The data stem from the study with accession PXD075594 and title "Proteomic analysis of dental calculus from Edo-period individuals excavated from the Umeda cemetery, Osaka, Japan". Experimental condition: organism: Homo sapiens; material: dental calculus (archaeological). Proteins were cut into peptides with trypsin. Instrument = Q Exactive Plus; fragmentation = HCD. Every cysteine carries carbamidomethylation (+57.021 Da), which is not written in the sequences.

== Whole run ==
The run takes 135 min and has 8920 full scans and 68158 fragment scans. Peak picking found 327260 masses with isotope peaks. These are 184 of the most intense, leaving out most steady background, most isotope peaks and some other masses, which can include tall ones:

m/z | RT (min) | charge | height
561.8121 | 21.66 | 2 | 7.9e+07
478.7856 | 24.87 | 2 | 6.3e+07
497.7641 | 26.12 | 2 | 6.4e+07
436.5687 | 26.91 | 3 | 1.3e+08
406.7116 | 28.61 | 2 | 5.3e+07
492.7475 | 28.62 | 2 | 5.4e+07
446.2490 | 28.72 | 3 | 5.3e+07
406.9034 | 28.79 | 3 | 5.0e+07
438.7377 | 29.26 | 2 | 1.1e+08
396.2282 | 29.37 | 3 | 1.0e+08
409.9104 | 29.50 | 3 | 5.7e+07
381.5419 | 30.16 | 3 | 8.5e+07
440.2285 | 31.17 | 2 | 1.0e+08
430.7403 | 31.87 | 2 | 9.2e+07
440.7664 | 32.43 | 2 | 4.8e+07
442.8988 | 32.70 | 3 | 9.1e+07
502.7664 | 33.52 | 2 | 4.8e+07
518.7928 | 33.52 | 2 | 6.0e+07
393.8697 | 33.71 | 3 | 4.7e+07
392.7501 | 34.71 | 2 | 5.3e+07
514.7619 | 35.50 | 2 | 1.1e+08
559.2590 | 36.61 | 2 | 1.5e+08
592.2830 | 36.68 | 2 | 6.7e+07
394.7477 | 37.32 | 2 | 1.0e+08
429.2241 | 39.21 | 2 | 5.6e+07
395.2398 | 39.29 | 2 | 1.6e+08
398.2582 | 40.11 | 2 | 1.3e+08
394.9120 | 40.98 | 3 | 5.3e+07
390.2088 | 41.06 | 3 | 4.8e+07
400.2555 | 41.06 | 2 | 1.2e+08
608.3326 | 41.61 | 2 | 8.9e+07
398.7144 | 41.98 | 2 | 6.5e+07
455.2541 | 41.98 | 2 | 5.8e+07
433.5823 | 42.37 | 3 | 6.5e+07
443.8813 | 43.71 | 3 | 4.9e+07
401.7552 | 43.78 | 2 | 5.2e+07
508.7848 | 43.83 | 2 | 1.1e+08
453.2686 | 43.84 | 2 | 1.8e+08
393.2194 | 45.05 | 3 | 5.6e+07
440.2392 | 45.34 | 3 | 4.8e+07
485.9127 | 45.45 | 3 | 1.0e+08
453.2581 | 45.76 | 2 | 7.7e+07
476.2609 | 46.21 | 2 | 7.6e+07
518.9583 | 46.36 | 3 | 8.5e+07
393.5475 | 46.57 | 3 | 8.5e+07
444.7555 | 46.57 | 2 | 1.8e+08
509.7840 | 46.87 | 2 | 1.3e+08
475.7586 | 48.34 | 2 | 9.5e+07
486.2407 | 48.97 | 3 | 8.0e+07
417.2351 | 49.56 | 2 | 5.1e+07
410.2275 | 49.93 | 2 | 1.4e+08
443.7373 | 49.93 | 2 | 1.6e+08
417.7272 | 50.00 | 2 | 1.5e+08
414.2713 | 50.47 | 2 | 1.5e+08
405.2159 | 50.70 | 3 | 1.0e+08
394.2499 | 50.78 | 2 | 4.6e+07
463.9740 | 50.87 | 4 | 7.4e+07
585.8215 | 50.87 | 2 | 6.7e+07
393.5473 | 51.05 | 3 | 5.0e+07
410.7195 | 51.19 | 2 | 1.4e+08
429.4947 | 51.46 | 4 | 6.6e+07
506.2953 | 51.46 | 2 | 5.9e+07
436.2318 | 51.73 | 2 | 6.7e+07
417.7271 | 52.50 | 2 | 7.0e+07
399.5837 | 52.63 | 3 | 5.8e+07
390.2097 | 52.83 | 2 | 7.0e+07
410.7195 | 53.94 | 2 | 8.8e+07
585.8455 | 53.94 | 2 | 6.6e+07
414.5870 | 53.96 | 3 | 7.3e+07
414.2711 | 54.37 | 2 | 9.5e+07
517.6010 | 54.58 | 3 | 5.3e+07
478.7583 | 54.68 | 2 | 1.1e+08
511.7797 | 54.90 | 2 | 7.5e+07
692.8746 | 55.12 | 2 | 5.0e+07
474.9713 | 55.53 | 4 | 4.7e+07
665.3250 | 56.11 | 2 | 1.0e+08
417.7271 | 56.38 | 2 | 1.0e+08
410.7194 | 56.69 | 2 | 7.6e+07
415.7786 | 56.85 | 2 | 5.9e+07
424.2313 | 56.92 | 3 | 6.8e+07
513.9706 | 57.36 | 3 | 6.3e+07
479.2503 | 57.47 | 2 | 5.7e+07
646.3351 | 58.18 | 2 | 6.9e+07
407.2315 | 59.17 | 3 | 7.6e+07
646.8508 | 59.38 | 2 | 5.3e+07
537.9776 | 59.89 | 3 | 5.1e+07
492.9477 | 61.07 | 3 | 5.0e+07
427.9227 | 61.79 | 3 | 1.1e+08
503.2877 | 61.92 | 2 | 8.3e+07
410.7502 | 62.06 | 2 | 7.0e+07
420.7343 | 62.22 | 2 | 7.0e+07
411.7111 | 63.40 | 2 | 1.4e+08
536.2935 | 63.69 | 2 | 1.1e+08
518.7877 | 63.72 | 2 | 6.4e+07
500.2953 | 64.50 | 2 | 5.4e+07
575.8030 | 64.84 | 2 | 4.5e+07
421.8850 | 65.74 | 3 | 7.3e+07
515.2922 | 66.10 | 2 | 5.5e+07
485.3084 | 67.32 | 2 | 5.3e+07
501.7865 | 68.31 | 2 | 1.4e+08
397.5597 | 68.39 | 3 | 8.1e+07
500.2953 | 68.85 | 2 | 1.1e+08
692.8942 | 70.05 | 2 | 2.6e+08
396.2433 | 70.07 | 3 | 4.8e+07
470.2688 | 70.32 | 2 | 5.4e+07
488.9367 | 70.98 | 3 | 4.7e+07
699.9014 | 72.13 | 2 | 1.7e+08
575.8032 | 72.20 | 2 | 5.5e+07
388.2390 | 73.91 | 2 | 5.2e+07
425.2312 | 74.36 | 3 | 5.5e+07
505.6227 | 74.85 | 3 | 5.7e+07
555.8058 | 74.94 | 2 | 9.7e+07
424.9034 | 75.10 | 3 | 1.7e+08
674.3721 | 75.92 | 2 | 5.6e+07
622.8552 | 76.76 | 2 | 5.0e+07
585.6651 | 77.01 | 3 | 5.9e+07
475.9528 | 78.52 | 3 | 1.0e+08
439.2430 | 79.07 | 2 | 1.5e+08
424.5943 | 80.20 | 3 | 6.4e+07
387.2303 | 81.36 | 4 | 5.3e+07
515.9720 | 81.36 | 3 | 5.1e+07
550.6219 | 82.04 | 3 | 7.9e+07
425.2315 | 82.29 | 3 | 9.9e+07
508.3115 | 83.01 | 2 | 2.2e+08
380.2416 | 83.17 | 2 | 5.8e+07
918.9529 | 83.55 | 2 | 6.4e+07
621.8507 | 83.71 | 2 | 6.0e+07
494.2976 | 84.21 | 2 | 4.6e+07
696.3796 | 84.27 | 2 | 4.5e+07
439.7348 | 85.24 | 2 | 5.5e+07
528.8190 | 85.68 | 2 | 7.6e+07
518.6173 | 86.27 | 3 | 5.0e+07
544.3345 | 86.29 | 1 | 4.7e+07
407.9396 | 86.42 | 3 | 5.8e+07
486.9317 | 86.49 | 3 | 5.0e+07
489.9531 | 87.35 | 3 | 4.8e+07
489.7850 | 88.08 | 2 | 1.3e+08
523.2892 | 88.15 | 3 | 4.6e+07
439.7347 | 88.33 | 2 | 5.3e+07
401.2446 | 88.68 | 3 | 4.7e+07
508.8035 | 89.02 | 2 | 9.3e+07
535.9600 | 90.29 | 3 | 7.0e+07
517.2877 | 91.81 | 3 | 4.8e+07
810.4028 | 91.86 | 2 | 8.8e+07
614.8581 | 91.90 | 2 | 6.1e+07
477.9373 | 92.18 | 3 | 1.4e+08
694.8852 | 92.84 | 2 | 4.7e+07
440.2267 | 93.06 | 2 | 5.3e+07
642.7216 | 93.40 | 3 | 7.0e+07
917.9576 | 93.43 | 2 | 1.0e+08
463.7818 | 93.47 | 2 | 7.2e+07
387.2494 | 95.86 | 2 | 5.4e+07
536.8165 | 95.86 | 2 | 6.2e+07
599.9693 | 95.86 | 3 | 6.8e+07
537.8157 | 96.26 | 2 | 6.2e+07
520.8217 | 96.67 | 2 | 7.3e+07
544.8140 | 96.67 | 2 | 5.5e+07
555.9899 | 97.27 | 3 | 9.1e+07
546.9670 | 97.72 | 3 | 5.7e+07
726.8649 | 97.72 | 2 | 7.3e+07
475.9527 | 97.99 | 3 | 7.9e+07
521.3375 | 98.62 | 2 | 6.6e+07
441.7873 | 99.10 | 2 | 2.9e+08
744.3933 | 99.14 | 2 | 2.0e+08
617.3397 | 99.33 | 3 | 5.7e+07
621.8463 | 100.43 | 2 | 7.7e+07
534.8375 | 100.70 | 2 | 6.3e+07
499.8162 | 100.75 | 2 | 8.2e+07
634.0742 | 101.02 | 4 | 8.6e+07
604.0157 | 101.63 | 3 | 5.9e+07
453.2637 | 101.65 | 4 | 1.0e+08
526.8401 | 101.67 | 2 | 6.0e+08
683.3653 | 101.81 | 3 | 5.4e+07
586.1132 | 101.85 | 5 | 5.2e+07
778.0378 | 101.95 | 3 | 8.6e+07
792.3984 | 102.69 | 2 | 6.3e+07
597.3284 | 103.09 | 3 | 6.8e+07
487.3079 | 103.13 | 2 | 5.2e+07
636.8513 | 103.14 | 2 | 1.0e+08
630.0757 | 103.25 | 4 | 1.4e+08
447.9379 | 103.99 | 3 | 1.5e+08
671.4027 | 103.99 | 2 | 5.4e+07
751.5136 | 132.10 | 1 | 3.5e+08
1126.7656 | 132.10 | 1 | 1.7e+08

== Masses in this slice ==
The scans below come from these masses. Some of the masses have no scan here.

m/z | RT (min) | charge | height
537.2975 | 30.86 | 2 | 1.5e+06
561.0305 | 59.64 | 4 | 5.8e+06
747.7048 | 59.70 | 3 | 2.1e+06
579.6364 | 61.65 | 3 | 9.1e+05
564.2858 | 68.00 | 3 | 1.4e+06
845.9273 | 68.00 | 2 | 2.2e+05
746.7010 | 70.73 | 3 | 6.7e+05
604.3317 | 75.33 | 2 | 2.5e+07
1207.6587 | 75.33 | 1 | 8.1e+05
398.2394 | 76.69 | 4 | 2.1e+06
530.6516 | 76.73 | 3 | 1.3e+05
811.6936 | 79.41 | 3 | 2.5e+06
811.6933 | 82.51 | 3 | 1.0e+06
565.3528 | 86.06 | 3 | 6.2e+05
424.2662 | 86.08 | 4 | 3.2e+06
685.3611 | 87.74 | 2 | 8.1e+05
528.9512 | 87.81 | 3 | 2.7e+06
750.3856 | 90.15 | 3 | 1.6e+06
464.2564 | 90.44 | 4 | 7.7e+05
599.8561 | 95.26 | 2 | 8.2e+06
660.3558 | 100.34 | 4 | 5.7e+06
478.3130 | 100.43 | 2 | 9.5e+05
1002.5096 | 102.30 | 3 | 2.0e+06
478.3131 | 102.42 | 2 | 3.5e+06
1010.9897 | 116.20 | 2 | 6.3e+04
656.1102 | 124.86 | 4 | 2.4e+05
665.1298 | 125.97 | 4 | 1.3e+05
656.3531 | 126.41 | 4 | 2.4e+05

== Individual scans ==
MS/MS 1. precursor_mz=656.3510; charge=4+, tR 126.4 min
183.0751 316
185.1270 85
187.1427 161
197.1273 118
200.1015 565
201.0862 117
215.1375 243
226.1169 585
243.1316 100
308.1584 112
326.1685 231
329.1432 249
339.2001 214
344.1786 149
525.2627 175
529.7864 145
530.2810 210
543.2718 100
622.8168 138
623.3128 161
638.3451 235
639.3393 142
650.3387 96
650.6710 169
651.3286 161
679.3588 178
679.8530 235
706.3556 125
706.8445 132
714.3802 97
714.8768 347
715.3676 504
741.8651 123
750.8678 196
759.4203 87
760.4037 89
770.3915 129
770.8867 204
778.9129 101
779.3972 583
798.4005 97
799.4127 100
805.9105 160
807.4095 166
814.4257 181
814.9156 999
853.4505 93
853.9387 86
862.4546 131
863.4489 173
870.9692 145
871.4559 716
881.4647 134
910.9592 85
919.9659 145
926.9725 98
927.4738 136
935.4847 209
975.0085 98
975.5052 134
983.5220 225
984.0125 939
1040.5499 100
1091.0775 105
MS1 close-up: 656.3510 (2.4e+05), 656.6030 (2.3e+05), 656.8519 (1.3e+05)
Plausible peptides:
#1 AQELTLPQIAQ(deam)AIADLADRARNN(deam)K - 0.45
#2 AQELTLPQIAQ(deam)AIADLADRARN(deam)NK - 0.35
#3 AQELTLPQIAQAIADLADRARN(deam)N(deam)K - 0.15
Fragment assignments (first sequence):
814.92  y15^2
984.01  y18^2
871.46  y16^2
226.12  int(PQ)
779.40  y14^2
200.10  b2
714.88  y13^2
183.08  b2-17
329.14  b3
215.14  int(LT)
638.35  b6-18
326.17  int(ELT-18)
339.20  int(LPQ)
935.48  y17^2
770.89  y14-17^2
679.36  y12^2
525.26  b5-18
863.45  b8-18
187.14  int(LT-28)
623.31  y11^2+i
805.91  y15-18^2
344.18  int(ELT)
529.79  y9^2
622.82  y11^2
927.47  y8-18
881.46  b8
975.51  y18-17^2
862.45  y16-18^2
770.39  y14-18^2
197.13  int(LT-18)
201.09  int(AQ(deam))
1091.08  y20^2
1040.55  y19^2
243.13  int(EL)
543.27  b5
975.01  y18-18^2
926.97  y17-17^2
759.42  y6
185.13  int(IA)

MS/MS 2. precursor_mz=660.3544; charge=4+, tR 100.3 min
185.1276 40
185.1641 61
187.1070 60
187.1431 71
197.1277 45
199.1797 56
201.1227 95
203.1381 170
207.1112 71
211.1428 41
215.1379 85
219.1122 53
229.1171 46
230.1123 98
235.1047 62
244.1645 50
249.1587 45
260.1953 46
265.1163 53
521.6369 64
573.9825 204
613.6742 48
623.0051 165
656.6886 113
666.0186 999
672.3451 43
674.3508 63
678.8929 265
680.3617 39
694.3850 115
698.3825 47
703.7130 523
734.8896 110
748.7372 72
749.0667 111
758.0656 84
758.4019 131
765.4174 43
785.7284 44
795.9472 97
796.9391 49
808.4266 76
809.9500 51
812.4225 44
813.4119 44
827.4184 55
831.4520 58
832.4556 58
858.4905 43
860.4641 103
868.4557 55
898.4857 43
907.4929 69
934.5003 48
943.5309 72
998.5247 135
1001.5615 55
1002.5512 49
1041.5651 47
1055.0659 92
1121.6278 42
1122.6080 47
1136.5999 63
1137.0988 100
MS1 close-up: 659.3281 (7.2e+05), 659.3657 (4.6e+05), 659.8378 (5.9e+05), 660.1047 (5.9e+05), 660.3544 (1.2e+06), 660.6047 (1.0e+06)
Plausible peptides:
#1 RAEIQAIAIRPHPHEFELYYAL picked at isotope +1 - 0.85
Fragment assignments:
666.02  b17^3
703.71  b18^3
678.89  b12^2
573.98  b15^3
203.14  y2
623.01  b16^3
998.52  b17^2
758.40  b19^3+i
860.46  b15^2
1137.10  b19^2+i
795.95  b14^2
1055.07  b18^2
758.07  b19^3
207.11  int(YA-28)
1136.60  b19^2
235.10  int(YA)
812.42  b20^3
765.42  b7-17
185.13  y2-18

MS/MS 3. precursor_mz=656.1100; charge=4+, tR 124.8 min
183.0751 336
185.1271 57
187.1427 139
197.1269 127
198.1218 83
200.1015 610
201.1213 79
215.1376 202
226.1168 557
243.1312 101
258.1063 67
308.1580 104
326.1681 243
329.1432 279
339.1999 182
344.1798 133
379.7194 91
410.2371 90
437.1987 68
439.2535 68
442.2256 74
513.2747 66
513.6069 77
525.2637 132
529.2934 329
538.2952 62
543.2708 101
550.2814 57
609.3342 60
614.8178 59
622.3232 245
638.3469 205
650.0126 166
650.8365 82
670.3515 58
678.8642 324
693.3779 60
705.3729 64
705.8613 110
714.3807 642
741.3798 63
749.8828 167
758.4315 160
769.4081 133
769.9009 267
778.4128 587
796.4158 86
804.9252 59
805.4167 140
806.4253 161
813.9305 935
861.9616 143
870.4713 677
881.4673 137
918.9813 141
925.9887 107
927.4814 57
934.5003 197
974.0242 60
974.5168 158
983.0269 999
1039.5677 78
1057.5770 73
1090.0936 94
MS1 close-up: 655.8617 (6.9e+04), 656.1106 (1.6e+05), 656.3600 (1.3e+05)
Plausible peptides:
#1 AQELTLPQIAQAIADLADRARNNK picked at isotope +1 - 0.99
Fragment assignments:
983.03  y18^2
813.93  y15^2
870.47  y16^2
714.38  y13^2
200.10  b2
778.41  y14^2
226.12  int(PQ)
183.08  b2-17
529.29  y9^2
678.86  y12^2
329.14  b3
769.90  y14-17^2
622.32  y11^2
326.17  int(ELT-18)
638.35  b6-18
215.14  int(LT)
934.50  y17^2
339.20  int(LPQ)
758.43  y6
974.52  y18-17^2
861.96  y16-17^2
805.42  y15-17^2
187.14  int(LT-28)
881.47  b8
769.41  y14-18^2
344.18  int(ELT)
525.26  b5-18
197.13  int(LT-18)
925.99  y17-17^2
243.13  int(EL)
543.27  b5
1090.09  y20^2
379.72  y6^2
410.24  int(PQIA)
198.12  int(PQ-28)
1039.57  y19^2
442.23  b4
1057.58  y9
258.11  int(QE)
705.37  y13-18^2
538.30  int(PQIAQ)
609.33  int(PQIAQA)
693.38  y19^3
974.02  y18-18^2
804.93  y15-18^2
670.35  y12-17^2
185.13  int(IA)

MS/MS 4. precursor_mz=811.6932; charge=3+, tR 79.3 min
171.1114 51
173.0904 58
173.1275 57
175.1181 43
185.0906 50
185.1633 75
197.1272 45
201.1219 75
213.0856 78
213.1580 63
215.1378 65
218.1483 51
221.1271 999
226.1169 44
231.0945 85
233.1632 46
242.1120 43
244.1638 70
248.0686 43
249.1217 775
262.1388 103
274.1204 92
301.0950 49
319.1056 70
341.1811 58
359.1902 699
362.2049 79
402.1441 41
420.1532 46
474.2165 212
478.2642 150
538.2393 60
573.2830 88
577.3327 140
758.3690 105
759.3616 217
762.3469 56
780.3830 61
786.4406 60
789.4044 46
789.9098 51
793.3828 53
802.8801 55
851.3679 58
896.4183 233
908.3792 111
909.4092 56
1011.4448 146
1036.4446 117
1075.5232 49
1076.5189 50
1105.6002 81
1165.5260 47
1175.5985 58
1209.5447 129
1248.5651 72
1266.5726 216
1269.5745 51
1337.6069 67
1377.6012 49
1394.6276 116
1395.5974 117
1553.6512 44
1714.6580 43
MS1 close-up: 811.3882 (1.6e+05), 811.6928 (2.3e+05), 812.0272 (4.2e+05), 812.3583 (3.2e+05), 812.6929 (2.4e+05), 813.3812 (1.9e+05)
Plausible peptides:
#1 TFICSATEEGAGPTN(deam)HWVDPDK - 0.99
Fragment assignments:
221.13  a2
249.12  b2
359.19  y3
896.42  y7
759.36  y6
1266.57  y11
474.22  y4
1011.44  y8
1209.54  y10
1394.63  y13
262.14  y2
274.12  int(IC)
573.28  y5
231.09  int(TE)
362.20  b3
213.09  int(DP)
1248.57  y11-18
319.11  int(CSA)
1337.61  y12
538.24  int(N(deam)HWV)
173.09  int(AT)
341.18  y3-18
762.35  y14^2
185.09  int(DP-28)
301.10  int(CSA-18)
1377.60  y13-17
420.15  int(CSAT)
226.12  int(AGP)
248.07  int(CS)

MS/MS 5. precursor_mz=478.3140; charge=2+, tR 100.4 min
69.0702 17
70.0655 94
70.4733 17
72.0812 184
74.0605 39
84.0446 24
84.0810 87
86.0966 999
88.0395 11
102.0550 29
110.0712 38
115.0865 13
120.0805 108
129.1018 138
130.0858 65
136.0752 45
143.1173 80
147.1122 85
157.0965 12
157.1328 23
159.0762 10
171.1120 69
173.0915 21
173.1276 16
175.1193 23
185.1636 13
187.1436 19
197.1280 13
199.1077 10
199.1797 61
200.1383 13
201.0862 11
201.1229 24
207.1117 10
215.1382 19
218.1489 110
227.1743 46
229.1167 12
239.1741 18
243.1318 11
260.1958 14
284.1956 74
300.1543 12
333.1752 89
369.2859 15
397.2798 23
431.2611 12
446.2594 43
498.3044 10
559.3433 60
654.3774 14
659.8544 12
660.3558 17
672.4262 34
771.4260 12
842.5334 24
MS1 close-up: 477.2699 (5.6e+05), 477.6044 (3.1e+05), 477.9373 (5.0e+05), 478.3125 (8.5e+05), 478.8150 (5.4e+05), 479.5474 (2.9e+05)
Plausible peptides:
#1 LGLILLDAK - 0.99
Fragment assignments:
86.10  immonium L/I
129.10  y1-18
218.15  y2
333.18  y3
84.08  immonium K-17
147.11  y1
143.12  a2
284.20  b3
171.11  b2
130.09  y1-17
199.18  int(LI-28)
559.34  y5
227.17  int(LI)
446.26  y4
672.43  y6
842.53  y8
201.12  y2-17
397.28  b4
369.29  a4
200.14  y2-18
300.15  int(LDA)
229.12  int(LD)
88.04  immonium D

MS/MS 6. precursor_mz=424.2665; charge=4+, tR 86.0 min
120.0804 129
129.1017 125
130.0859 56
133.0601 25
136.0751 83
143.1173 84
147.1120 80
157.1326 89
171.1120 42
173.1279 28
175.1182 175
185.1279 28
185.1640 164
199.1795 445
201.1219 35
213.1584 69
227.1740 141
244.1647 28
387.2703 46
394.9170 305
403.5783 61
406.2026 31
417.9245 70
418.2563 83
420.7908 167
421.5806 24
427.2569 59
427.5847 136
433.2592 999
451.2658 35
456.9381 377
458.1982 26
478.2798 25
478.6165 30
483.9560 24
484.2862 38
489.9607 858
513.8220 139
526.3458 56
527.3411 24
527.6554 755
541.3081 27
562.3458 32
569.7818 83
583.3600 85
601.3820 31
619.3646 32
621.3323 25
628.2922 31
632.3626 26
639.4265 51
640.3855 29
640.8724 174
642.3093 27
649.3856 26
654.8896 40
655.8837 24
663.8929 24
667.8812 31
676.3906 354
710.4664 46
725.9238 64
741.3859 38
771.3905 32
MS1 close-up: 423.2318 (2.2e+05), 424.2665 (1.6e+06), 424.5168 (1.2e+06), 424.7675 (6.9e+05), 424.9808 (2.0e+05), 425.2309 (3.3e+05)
Plausible peptides:
#1 ILVAN(deam)RGEIAIRVIR - 0.95
Fragment assignments:
433.26  y11^3
489.96  y13^3
527.66  y14^3
199.18  a2
456.94  y12^3
676.39  y12-17^2
394.92  y10^3
175.12  y1
640.87  y11-17^2
420.79  y7^2
185.16  int(LV-28)
227.17  b2
513.82  y9^2
157.13  int(IA-28)
583.36  y10-17^2
143.12  int(VA-28)
213.16  int(LV)
725.92  y13-17^2
526.35  y4-17
639.43  y5-17
387.27  y3
710.47  y6-17
171.11  int(VA)
640.39  y11-18^2
185.13  int(IA)
649.39  y11^2
458.20  int(N(deam)RGE)

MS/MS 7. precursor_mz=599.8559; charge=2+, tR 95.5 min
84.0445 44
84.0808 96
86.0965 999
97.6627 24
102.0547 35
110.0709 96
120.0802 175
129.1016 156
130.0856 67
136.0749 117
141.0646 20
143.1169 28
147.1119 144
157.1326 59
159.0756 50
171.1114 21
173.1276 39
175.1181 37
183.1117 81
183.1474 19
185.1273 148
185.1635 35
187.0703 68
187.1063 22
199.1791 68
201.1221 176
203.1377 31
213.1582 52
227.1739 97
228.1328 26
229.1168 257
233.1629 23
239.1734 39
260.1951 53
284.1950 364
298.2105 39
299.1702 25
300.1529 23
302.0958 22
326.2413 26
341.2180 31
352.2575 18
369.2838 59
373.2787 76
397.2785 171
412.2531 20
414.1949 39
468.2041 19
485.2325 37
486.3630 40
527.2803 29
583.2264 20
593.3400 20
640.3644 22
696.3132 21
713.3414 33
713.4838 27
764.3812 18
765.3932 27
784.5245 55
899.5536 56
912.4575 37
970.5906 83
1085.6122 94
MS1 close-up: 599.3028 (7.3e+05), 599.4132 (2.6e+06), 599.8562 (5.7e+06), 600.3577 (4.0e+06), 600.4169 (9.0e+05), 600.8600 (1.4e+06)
Plausible peptides:
#1 IDADANIILIK - 0.50
#2 IDADANLILIK - 0.50
Fragment assignments (first sequence):
86.10  immonium L/I
229.12  b2
201.12  a2
129.10  y1-18
147.11  y1
227.17  int(II)
84.08  immonium K-17
1085.61  y10
970.59  y9
373.28  y3
199.18  int(II-28)
187.07  int(DA)
130.09  y1-17
899.55  y8
784.52  y7
260.20  y2
159.08  int(DA-28)
486.36  y4
414.19  int(DANI)
713.34  b7
341.22  int(NII)
713.48  y6
228.13  int(NI)
299.17  int(ANI)
300.15  b3
302.10  int(DAD)
696.31  b7-17
583.23  b6-17
412.25  int(ANII)
468.20  b5-18

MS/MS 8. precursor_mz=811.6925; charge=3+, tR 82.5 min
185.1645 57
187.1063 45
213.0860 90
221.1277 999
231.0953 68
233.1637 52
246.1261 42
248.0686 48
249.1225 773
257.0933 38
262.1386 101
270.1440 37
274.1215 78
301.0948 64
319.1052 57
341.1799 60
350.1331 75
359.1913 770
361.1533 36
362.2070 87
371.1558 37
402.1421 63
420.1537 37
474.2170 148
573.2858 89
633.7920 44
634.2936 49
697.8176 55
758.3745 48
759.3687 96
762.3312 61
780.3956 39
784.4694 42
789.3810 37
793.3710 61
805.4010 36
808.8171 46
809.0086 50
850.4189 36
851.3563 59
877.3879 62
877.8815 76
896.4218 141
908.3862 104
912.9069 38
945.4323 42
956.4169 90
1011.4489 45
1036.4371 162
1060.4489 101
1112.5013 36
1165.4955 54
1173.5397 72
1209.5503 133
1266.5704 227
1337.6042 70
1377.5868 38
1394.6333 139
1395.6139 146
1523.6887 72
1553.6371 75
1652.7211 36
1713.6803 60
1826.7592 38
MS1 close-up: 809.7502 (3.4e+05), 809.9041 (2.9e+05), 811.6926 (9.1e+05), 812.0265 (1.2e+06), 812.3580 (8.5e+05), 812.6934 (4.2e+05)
Same precursor as scan 4, but 3 min later. Shared peaks include that scan's y6, y7, y8, y10, y11, y12, y13 and y14^2.
Plausible peptides:
#1 TFICSATEEGAGPTN(deam)HWVDPDK - 0.99
Fragment assignments:
221.13  a2
249.12  b2
359.19  y3
1266.57  y11
1036.44  y19^2
474.22  y4
896.42  y7
1394.63  y13
1209.55  y10
262.14  y2
759.37  y6
956.42  y18^2
213.09  int(DP)
573.29  y5
362.21  b3
274.12  int(IC)
1523.69  y14
1337.60  y12
231.10  int(TE)
301.09  int(CSA-18)
877.39  y16^2
762.33  y14^2
341.18  y3-18
319.11  int(CSA)
697.82  y13^2
634.29  y11^2+i
248.07  int(CS)
1011.45  y8
633.79  y11^2
246.13  int(IC-28)
912.91  y17^2
1377.59  y13-17
371.16  int(GPTN(deam))
420.15  int(CSAT)
1652.72  y15
1112.50  y9
361.15  int(ICS)

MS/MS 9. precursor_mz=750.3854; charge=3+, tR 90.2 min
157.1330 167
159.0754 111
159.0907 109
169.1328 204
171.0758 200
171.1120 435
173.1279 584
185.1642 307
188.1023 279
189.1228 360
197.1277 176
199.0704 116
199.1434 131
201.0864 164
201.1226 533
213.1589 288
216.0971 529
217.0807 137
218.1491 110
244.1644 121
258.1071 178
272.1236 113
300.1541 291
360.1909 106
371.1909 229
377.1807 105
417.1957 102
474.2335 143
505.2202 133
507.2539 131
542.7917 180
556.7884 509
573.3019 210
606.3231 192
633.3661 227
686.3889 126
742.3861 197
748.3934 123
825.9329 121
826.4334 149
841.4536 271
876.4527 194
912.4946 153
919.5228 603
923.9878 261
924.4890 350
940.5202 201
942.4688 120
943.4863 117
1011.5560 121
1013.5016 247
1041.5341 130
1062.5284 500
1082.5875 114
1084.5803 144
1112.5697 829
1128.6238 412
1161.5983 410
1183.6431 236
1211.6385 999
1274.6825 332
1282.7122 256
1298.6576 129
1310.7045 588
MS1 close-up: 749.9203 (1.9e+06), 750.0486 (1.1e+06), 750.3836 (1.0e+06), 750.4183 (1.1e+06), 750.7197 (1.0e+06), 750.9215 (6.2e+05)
Plausible peptides:
#1 NTGEPVYNVIVWQDTRTQK picked at isotope +1 - 0.98
Fragment assignments:
216.10  b2
1062.53  y8
1161.60  y9
924.49  y15^2+i
1274.68  y10
188.10  a2
923.99  y15^2
633.37  y5
876.45  y7
826.43  y13^2+i
748.39  y6
825.93  y13^2
199.07  b2-17
159.09  immonium W

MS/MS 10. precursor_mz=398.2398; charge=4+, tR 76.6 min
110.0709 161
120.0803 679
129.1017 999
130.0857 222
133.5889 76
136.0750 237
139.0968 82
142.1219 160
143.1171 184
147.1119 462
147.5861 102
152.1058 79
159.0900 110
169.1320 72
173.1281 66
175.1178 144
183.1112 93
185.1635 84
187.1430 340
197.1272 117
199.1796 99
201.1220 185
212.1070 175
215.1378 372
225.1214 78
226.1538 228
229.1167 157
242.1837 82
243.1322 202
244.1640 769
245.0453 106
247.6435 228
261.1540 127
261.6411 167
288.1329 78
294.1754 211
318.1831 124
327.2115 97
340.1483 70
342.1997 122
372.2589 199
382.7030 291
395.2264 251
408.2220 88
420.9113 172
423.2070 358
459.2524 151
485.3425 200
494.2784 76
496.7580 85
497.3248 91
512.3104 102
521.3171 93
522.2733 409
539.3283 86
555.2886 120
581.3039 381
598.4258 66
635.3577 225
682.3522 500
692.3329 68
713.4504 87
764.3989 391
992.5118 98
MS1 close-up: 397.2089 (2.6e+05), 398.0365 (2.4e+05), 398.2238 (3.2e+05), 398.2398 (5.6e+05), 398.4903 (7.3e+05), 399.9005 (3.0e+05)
Plausible peptides:
#1 RHEVLQ(deam)LDLLKPK - 0.99
Fragment assignments:
129.10  y1-18
244.16  y2
147.11  y1
522.27  b4
764.40  b6
423.21  b3
382.70  b6^2
226.15  y2-18
635.36  b5
130.09  y1-17
485.34  y4
372.26  y3
212.11  b3^2
261.64  b4^2
110.07  immonium H
318.18  b5^2
342.20  int(EVL)
147.59  b2^2
992.51  b8
713.45  y6
496.76  b8^2
494.28  a4
598.43  y5

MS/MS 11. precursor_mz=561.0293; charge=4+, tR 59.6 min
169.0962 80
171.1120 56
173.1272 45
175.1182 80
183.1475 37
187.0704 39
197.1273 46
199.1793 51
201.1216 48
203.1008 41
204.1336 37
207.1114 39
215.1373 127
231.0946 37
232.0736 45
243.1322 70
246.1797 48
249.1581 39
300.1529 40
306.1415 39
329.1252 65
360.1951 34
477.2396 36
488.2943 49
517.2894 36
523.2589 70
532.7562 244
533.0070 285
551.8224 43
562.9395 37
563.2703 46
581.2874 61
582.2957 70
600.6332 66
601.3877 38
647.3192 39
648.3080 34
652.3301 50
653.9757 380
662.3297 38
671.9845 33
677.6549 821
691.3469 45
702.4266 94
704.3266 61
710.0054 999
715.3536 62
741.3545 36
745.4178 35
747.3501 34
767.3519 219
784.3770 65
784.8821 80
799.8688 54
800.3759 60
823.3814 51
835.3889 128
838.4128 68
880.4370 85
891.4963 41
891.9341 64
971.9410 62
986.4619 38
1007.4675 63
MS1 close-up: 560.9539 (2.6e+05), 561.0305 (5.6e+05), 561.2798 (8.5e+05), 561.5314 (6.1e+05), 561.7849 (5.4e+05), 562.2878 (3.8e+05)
Plausible peptides:
#1 IPACIAGERRYGTCIYQGR - 0.70
Fragment assignments:
710.01  y18^3
677.65  y17^3
653.98  y16^3
533.01  y18^4+i
532.76  y18^4
835.39  y14-17^2
175.12  y1
169.10  int(PA)
523.26  y4
600.63  y15^3
329.13  int(PAC)
891.93  y15-17^2
1007.47  y17-17^2
715.35  y11^2
971.94  y16-17^2
800.38  y13-17^2+i
799.87  y13-17^2
563.27  y14^3+i
232.07  int(AC)
187.07  int(GE)
562.94  y14^3
183.15  a2
477.24  y11^3
360.20  y3

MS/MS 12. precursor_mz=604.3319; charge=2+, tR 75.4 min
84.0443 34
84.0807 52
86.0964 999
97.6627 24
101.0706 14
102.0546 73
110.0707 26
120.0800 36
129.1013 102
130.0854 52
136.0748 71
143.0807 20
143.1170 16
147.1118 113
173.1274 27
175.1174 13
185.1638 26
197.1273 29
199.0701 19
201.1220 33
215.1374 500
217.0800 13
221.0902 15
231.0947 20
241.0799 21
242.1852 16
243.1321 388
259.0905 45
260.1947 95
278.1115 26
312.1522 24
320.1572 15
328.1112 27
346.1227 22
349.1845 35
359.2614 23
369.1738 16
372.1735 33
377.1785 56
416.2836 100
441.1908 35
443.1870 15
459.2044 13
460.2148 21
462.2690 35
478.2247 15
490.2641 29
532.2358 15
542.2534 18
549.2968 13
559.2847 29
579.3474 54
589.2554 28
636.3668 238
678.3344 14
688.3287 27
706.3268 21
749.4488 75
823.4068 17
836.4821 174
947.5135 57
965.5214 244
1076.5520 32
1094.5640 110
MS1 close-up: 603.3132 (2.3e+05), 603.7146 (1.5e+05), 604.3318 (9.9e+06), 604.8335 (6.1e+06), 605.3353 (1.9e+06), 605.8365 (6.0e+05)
Plausible peptides:
#1 IEESLGYGVIK - 0.99
Fragment assignments:
86.10  immonium L/I
215.14  a2
243.13  b2
965.52  y9
636.37  y6
836.48  y8
147.11  y1
1094.56  y10
129.10  y1-18
416.28  y4
260.19  y2
749.45  y7
102.05  immonium E
136.07  immonium Y
947.51  y9-18
377.18  int(GYGV)
579.35  y5
84.08  immonium K-17
130.09  y1-17
259.09  int(EE)
441.19  b4-18
84.04  immonium E-18
372.17  b3
201.12  int(SL)
1076.55  y10-18
173.13  int(SL-28)
328.11  int(EES-18)
278.11  int(GYG)
359.26  y3
346.12  int(EES)
241.08  int(EE-18)
231.09  int(EE-28)
199.07  int(ES-18)
242.19  y2-18
221.09  int(GY)
320.16  int(YGV)
459.20  b4
217.08  int(ES)

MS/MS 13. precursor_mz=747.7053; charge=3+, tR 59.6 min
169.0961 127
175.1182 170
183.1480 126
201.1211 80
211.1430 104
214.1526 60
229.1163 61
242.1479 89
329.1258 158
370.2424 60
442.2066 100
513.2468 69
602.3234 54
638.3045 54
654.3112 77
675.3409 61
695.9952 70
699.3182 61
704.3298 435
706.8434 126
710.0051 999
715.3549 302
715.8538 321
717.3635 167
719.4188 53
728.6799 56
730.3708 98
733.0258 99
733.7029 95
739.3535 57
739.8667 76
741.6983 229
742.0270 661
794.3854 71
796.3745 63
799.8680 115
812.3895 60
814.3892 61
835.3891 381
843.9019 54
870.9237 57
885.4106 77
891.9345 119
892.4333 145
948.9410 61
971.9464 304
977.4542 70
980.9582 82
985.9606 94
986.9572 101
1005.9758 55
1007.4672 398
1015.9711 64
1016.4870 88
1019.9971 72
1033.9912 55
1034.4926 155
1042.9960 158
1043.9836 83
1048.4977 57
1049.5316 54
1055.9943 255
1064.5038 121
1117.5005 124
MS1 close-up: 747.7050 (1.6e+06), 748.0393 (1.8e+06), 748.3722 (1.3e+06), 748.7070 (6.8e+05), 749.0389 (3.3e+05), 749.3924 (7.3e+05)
Plausible peptides:
#1 IPACIAGERRYGTCIYQGR - 0.90
Fragment assignments:
710.01  y18^3
742.03  p-17^3
1007.47  y17-17^2
835.39  y14-17^2
715.85  y11^2+i
971.95  y16-17^2
715.35  y11^2
1055.99  y18-17^2
741.70  p-18^3
175.12  y1
329.13  int(PAC)
892.43  y15-17^2+i
169.10  int(PA)
706.84  y11-17^2
183.15  a2
1117.50  y9
1064.50  y18^2
891.93  y15-17^2
799.87  y13-17^2
211.14  b2
442.21  b4
242.15  int(IAG)
794.39  b8-18
513.25  int(PACIA)
1015.97  y17^2
796.37  y6
812.39  b8
1033.99  b18^2
843.90  y14^2

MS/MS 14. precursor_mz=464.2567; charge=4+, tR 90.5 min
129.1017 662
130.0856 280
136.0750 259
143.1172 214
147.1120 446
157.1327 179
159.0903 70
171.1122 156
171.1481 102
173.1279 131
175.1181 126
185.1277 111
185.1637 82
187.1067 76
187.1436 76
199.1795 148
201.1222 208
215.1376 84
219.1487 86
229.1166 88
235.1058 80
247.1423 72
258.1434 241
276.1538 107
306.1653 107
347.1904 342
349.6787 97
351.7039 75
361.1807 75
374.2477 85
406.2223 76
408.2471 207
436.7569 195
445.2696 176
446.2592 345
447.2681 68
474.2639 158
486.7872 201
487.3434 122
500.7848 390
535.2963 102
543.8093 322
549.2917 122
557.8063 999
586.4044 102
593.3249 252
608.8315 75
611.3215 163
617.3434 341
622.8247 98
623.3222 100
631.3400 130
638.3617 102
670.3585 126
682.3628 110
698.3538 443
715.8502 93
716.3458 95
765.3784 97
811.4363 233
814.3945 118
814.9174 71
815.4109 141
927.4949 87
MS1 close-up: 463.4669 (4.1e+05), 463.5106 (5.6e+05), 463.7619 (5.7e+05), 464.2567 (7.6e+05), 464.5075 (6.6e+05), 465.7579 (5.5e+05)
Plausible peptides:
#1 RIERFLGQNFFVAEK - 0.50
#2 RLERFLGQNFFVAEK - 0.50
Fragment assignments (first sequence):
557.81  b9^2
129.10  y1-18
147.11  y1
500.78  b8^2
446.26  y4
347.19  y3
130.09  y1-17
593.32  y5
258.14  y2-18
408.25  b6^2
436.76  b7^2
631.34  b10^2
549.29  b9-17^2
276.15  y2
623.32  b10-17^2+i
622.82  b10-17^2
927.49  p^2
351.70  b5^2

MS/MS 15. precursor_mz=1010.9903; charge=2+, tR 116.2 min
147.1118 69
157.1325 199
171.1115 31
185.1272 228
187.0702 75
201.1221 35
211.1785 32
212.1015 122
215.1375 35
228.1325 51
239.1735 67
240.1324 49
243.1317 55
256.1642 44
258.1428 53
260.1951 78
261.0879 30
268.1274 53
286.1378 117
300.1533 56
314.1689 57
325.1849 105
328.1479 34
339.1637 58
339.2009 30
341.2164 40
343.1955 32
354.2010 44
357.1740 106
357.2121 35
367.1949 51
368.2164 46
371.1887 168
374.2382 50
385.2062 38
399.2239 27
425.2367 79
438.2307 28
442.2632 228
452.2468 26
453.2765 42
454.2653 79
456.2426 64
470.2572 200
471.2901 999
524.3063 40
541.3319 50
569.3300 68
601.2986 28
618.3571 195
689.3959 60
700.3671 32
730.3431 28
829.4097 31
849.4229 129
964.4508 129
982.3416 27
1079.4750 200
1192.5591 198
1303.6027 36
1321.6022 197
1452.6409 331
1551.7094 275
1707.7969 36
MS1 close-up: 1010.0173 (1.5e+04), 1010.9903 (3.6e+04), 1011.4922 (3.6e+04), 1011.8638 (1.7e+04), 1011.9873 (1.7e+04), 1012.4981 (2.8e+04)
Plausible peptides:
#1 ALEGVVMELDDCAFPNLK - 0.99
Fragment assignments:
471.29  y4
1452.64  y12
1551.71  y13
185.13  b2
442.26  a5
470.26  b5
1079.48  y9
157.13  a2
1192.56  y10
1321.60  y11
618.36  y5
371.19  b4
964.45  y8
849.42  y7
212.10  int(PN)
286.14  int(EGV)
325.18  int(PNL)
454.27  y4-17
260.20  y2
187.07  int(EG)
147.11  y1
569.33  b6
689.40  y6
314.17  b3
300.15  int(LEG)
243.13  int(LE)
268.13  int(EGV-18)
228.13  int(NL)
541.33  a6
374.24  y3
256.16  int(GVV)
453.28  y4-18
385.21  int(EGVV)
1707.80  y15
357.21  y3-17
215.14  int(LE-28)
343.20  a4
700.37  b7
829.41  b8
261.09  int(ME)
399.22  int(LEGV)
452.25  b5-18

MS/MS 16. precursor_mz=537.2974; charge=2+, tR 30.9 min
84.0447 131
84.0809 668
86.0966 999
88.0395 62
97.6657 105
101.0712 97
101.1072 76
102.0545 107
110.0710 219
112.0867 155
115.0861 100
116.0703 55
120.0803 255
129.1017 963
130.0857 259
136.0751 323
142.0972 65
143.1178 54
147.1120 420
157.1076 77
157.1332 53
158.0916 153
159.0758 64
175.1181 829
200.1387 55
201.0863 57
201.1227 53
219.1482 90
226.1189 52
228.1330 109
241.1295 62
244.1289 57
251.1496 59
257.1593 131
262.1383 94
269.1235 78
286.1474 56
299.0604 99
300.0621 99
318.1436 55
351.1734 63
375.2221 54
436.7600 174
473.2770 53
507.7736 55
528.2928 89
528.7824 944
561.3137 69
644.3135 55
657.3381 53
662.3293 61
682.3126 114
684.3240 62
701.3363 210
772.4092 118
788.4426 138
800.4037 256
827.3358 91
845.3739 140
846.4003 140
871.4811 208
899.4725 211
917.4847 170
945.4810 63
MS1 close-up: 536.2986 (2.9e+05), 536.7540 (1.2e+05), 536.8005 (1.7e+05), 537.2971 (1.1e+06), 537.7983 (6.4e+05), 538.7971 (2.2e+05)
Plausible peptides:
#1 REQVMGVVR - 0.99
Fragment assignments:
528.78  p-17^2
175.12  y1
800.40  b7
899.47  b8
701.34  b6
871.48  a8
917.48  y8
112.09  immonium R-17
158.09  y1-17
788.44  y7
84.04  immonium E-18
257.16  y2-17
772.41  a7
102.05  immonium E
101.07  immonium Q
528.29  p-18^2
269.12  b2-17
157.11  y1-18
561.31  y5
351.17  b6^2
286.15  b2
644.31  b5

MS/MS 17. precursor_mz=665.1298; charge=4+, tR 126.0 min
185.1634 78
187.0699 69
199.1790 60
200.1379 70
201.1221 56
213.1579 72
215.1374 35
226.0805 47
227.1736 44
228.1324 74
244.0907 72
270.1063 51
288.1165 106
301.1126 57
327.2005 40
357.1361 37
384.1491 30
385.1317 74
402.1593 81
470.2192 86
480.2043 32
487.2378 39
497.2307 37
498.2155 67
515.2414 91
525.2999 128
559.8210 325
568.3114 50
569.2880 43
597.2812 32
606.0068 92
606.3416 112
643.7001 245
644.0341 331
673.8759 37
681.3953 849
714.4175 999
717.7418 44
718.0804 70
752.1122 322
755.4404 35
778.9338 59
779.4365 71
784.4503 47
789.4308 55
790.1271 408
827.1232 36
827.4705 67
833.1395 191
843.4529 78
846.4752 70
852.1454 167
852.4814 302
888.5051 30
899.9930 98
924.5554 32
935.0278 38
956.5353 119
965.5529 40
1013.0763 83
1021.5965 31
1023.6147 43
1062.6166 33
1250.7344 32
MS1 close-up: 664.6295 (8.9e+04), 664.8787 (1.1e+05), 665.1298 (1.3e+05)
Plausible peptides:
#1 TGENLVILLEARLDNVVYRAGLAR picked at isotope +2 - 0.99
Fragment assignments:
714.42  y19^3
681.40  y18^3
790.13  y21^3
644.03  y17^3+i
559.82  y10^2
752.11  y20^3
852.48  y23^3+i
643.70  y17^3
833.14  y22^3
852.15  y23^3
525.30  y14^3
956.54  y17-17^2
606.34  y16^3+i
288.12  b3
899.99  y16-17^2
606.01  y16^3
515.24  b5
1013.08  y18-17^2
402.16  b4
185.16  int(LV-28)
843.45  y15-17^2
228.13  int(NL)
385.13  b4-17
213.16  int(LV)
244.09  int(EN)
779.44  y14-17^2+i
200.14  int(NL-28)
187.07  int(GE)
498.22  b5-17
199.18  int(IL-28)
778.93  y14-17^2
301.11  int(GEN)
789.43  y7-17
270.11  b3-18
568.31  y15^3
226.08  int(EN-18)
227.17  int(IL)
327.20  int(NLV)
497.23  b5-18
673.88  y12^2
215.14  y6^3
1062.62  y19-17^2
597.28  b6-17
1021.60  y18^2
888.51  y8-17
384.15  b4-18

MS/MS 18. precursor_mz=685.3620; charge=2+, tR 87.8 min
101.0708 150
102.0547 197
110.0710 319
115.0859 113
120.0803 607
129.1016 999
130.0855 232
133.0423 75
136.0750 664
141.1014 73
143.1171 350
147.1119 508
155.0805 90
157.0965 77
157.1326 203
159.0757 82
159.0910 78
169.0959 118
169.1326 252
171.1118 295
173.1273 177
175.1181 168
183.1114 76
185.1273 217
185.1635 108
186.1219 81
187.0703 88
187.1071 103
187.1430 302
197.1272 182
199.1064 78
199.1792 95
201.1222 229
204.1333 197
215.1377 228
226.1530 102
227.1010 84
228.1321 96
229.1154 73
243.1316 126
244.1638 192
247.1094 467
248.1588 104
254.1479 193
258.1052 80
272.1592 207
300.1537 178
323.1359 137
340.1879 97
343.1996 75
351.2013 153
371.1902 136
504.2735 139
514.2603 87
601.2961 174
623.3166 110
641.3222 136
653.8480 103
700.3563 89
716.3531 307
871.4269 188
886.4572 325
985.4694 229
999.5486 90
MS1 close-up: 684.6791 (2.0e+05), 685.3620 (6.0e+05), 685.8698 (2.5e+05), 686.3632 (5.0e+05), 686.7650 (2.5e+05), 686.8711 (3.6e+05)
Plausible peptides:
#1 GLTLNGNVSYFGK - 0.99
Fragment assignments:
129.10  y1-18
136.08  immonium Y
120.08  immonium F
147.11  y1
143.12  a2
171.11  b2
130.09  y1-17
985.47  y9
272.16  b3
204.13  y2
254.15  b3-18
244.16  a3
871.43  y8
601.30  y5
351.20  y3
187.11  y2-17
700.36  y6
514.26  y4
186.12  y2-18

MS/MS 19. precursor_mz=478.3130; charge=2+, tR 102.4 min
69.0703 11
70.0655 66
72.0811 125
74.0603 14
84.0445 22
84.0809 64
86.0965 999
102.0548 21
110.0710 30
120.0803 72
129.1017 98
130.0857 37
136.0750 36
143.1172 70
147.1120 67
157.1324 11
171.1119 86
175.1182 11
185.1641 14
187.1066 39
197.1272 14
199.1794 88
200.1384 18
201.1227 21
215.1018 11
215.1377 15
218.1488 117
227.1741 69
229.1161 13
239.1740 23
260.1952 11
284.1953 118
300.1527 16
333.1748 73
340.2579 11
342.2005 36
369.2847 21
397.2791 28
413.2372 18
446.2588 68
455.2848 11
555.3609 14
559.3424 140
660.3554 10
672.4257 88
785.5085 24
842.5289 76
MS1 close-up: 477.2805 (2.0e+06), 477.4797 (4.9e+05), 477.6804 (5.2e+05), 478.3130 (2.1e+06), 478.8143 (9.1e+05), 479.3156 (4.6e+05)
The same precursor as scan 5, but 2 min later. The peaks in common include that scan's b4, y1, y2, y3, y4, y5, y6 and y8.
Plausible peptides:
#1 LGLILLDAK - 0.99
Fragment assignments:
86.10  immonium L/I
559.34  y5
284.20  b3
218.15  y2
129.10  y1-18
672.43  y6
199.18  int(LI-28)
171.11  b2
842.53  y8
333.17  y3
143.12  a2
227.17  int(LI)
446.26  y4
147.11  y1
84.08  immonium K-17
130.09  y1-17
342.20  int(LLD)
397.28  b4
785.51  y7
369.28  a4
201.12  y2-17
413.24  int(LLDA)
200.14  y2-18
300.15  int(LDA)
229.12  int(LD)
455.28  int(ILLD)
340.26  int(LIL)

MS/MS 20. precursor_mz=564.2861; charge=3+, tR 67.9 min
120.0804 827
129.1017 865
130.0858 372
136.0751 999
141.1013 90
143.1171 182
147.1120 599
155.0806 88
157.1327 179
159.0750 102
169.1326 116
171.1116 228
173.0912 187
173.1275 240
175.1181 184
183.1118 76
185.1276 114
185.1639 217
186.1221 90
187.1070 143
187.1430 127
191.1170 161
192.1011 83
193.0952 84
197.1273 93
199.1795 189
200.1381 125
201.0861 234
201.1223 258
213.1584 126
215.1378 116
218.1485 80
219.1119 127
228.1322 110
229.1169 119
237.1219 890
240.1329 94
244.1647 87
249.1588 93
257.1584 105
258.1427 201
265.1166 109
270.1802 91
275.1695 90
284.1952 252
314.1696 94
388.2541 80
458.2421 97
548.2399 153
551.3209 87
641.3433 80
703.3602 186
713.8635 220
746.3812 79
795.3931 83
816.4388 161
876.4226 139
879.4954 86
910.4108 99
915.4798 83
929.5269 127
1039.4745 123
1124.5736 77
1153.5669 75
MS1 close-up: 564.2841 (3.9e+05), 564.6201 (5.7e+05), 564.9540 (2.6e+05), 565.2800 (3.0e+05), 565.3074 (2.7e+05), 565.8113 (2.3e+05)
Plausible peptides:
#1 TYFERDSIQYLQK - 0.95
Fragment assignments:
136.08  immonium Y
237.12  a2
129.10  y1-18
120.08  immonium F
147.11  y1
130.09  y1-17
713.86  y11^2
258.14  y2-17
548.24  int(FERD)
265.12  b2
257.16  y2-18
275.17  y2
551.32  y4
879.50  y7
795.39  y12^2
388.25  y3

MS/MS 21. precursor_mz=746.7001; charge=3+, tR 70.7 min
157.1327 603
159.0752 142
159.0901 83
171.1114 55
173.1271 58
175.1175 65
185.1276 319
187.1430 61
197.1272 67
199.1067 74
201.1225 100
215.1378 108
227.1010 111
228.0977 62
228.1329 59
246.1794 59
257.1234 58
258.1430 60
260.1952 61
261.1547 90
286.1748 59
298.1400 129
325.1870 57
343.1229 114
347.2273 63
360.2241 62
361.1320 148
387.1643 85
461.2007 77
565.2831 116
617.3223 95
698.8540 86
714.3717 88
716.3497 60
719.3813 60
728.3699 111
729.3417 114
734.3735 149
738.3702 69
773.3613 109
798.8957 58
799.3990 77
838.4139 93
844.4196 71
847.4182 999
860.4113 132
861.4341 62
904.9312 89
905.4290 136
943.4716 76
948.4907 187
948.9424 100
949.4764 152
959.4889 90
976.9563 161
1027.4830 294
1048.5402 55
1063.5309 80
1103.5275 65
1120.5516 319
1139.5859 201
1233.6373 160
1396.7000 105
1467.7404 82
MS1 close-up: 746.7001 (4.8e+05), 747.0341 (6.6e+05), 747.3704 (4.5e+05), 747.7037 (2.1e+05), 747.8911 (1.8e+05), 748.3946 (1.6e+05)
Plausible peptides:
#1 ALTGSDPEAYIGDSTRQETVK - 0.99
Fragment assignments:
847.42  y15^2
157.13  a2
185.13  b2
1120.55  y10
1027.48  y19^2
976.96  y18^2
1233.64  y11
734.37  y13^2
361.13  int(TGSD)
159.08  int(TG)
905.43  y16^2+i
298.14  int(PEA)
227.10  int(PE)
215.14  int(LT)
1396.70  y12
201.12  int(TV)
617.32  y11^2
838.41  y15-18^2
904.93  y16^2
698.85  y12^2
1467.74  y13
1063.53  y9
799.40  y14^2+i
461.20  int(PEAY)
199.11  int(PE-28)
197.13  int(LT-18)
1103.53  y10-17
347.23  y3
187.14  int(LT-28)
286.17  b3
246.18  y2
173.13  int(TV-28)
798.90  y14^2
325.19  b4-18
171.11  int(IG)

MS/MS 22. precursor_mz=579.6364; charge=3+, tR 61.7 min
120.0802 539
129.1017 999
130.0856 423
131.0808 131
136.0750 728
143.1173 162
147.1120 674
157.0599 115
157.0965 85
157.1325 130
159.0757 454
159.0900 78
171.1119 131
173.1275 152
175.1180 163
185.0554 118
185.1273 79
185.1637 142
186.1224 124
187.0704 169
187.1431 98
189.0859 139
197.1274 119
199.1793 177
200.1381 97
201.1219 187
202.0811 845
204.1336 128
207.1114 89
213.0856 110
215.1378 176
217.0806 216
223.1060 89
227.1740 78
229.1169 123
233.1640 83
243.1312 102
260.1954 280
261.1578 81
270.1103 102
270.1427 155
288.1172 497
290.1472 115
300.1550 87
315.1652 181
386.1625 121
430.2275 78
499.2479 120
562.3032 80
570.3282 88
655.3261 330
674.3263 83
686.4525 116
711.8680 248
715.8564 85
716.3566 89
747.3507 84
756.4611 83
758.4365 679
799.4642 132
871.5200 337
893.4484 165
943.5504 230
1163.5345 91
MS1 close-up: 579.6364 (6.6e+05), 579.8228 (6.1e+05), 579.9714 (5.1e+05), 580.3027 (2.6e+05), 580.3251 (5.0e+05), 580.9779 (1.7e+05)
Plausible peptides:
#1 SNILGSSGKGHEYFLK - 0.99
Fragment assignments:
129.10  y1-18
202.08  b2
136.08  immonium Y
147.11  y1
120.08  immonium F
130.09  y1-17
655.33  y12^2
260.20  y2
711.87  y13^2
315.17  b3
893.45  y7
204.13  y3^2
185.06  b2-17
716.36  b8
570.33  y4

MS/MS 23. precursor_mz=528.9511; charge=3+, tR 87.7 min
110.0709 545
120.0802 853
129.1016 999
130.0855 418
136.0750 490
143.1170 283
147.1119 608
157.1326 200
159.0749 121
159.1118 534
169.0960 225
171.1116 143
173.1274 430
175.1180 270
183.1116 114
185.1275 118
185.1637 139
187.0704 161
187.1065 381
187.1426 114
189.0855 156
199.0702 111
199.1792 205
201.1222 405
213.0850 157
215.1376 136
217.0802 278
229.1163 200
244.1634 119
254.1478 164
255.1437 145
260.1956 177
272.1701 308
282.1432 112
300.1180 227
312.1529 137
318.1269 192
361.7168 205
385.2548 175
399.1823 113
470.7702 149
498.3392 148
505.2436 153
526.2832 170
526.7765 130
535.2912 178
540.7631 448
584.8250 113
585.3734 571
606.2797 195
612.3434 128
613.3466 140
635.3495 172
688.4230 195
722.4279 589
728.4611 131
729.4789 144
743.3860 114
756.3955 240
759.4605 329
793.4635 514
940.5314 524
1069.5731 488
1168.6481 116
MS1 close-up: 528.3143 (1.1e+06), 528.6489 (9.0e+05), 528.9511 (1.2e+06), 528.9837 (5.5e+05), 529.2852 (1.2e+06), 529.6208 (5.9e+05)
Plausible peptides:
#1 VSETVEFAHSILPR - 0.99
Fragment assignments:
120.08  immonium F
722.43  y6
585.37  y5
110.07  immonium H
159.11  a2
940.53  y8
793.46  y7
1069.57  y9
173.13  int(TV-28)
201.12  int(TV)
187.11  b2
272.17  y2
217.08  int(SE)
175.12  y1
300.12  int(SET-18)
169.10  b2-18
361.72  y6^2
229.12  int(VE)
318.13  int(SET)
535.29  y9^2
385.25  y3
635.35  y11^2
526.28  y9-18^2
189.09  int(SE-28)
470.77  y8^2
498.34  y4
255.14  y2-17
526.78  y9-17^2
1168.65  y10
743.39  y13^2
183.11  int(TV-18)
399.18  b4-18
584.83  y10^2
199.07  int(SE-18)

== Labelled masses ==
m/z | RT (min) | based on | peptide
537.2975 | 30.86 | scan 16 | REQVMGVVR
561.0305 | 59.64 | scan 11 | IPACIAGERRYGTCIYQGR (uncertain)
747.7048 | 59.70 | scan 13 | IPACIAGERRYGTCIYQGR
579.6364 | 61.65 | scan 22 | SNILGSSGKGHEYFLK
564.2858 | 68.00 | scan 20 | TYFERDSIQYLQK
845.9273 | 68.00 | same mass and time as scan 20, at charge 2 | TYFERDSIQYLQK
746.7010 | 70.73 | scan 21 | ALTGSDPEAYIGDSTRQETVK
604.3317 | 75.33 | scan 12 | IEESLGYGVIK
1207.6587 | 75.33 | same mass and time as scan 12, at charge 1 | IEESLGYGVIK
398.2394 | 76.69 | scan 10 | RHEVLQ(deam)LDLLKPK
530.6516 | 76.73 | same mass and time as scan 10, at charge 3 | RHEVLQ(deam)LDLLKPK
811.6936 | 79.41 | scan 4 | TFICSATEEGAGPTN(deam)HWVDPDK
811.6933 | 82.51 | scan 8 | TFICSATEEGAGPTN(deam)HWVDPDK
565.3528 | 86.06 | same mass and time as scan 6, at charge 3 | ILVAN(deam)RGEIAIRVIR
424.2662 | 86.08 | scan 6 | ILVAN(deam)RGEIAIRVIR
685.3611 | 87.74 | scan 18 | GLTLNGNVSYFGK
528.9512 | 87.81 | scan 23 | VSETVEFAHSILPR
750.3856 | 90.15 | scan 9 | NTGEPVYNVIVWQDTRTQK picked at isotope +1
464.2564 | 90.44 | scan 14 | RIERFLGQNFFVAEK (I or L uncertain)
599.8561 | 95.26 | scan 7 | IDADANIILIK (I or L uncertain)
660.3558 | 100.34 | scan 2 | RAEIQAIAIRPHPHEFELYYAL picked at isotope +1
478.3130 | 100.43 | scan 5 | LGLILLDAK
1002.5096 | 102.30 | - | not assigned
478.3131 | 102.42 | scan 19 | LGLILLDAK
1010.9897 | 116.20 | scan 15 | ALEGVVMELDDCAFPNLK
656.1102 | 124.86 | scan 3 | AQELTLPQIAQAIADLADRARNNK picked at isotope +1
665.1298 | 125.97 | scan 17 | TGENLVILLEARLDNVVYRAGLAR picked at isotope +2
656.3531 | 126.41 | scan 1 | AQELTLPQIAQ(deam)AIADLADRARNN(deam)K (site uncertain)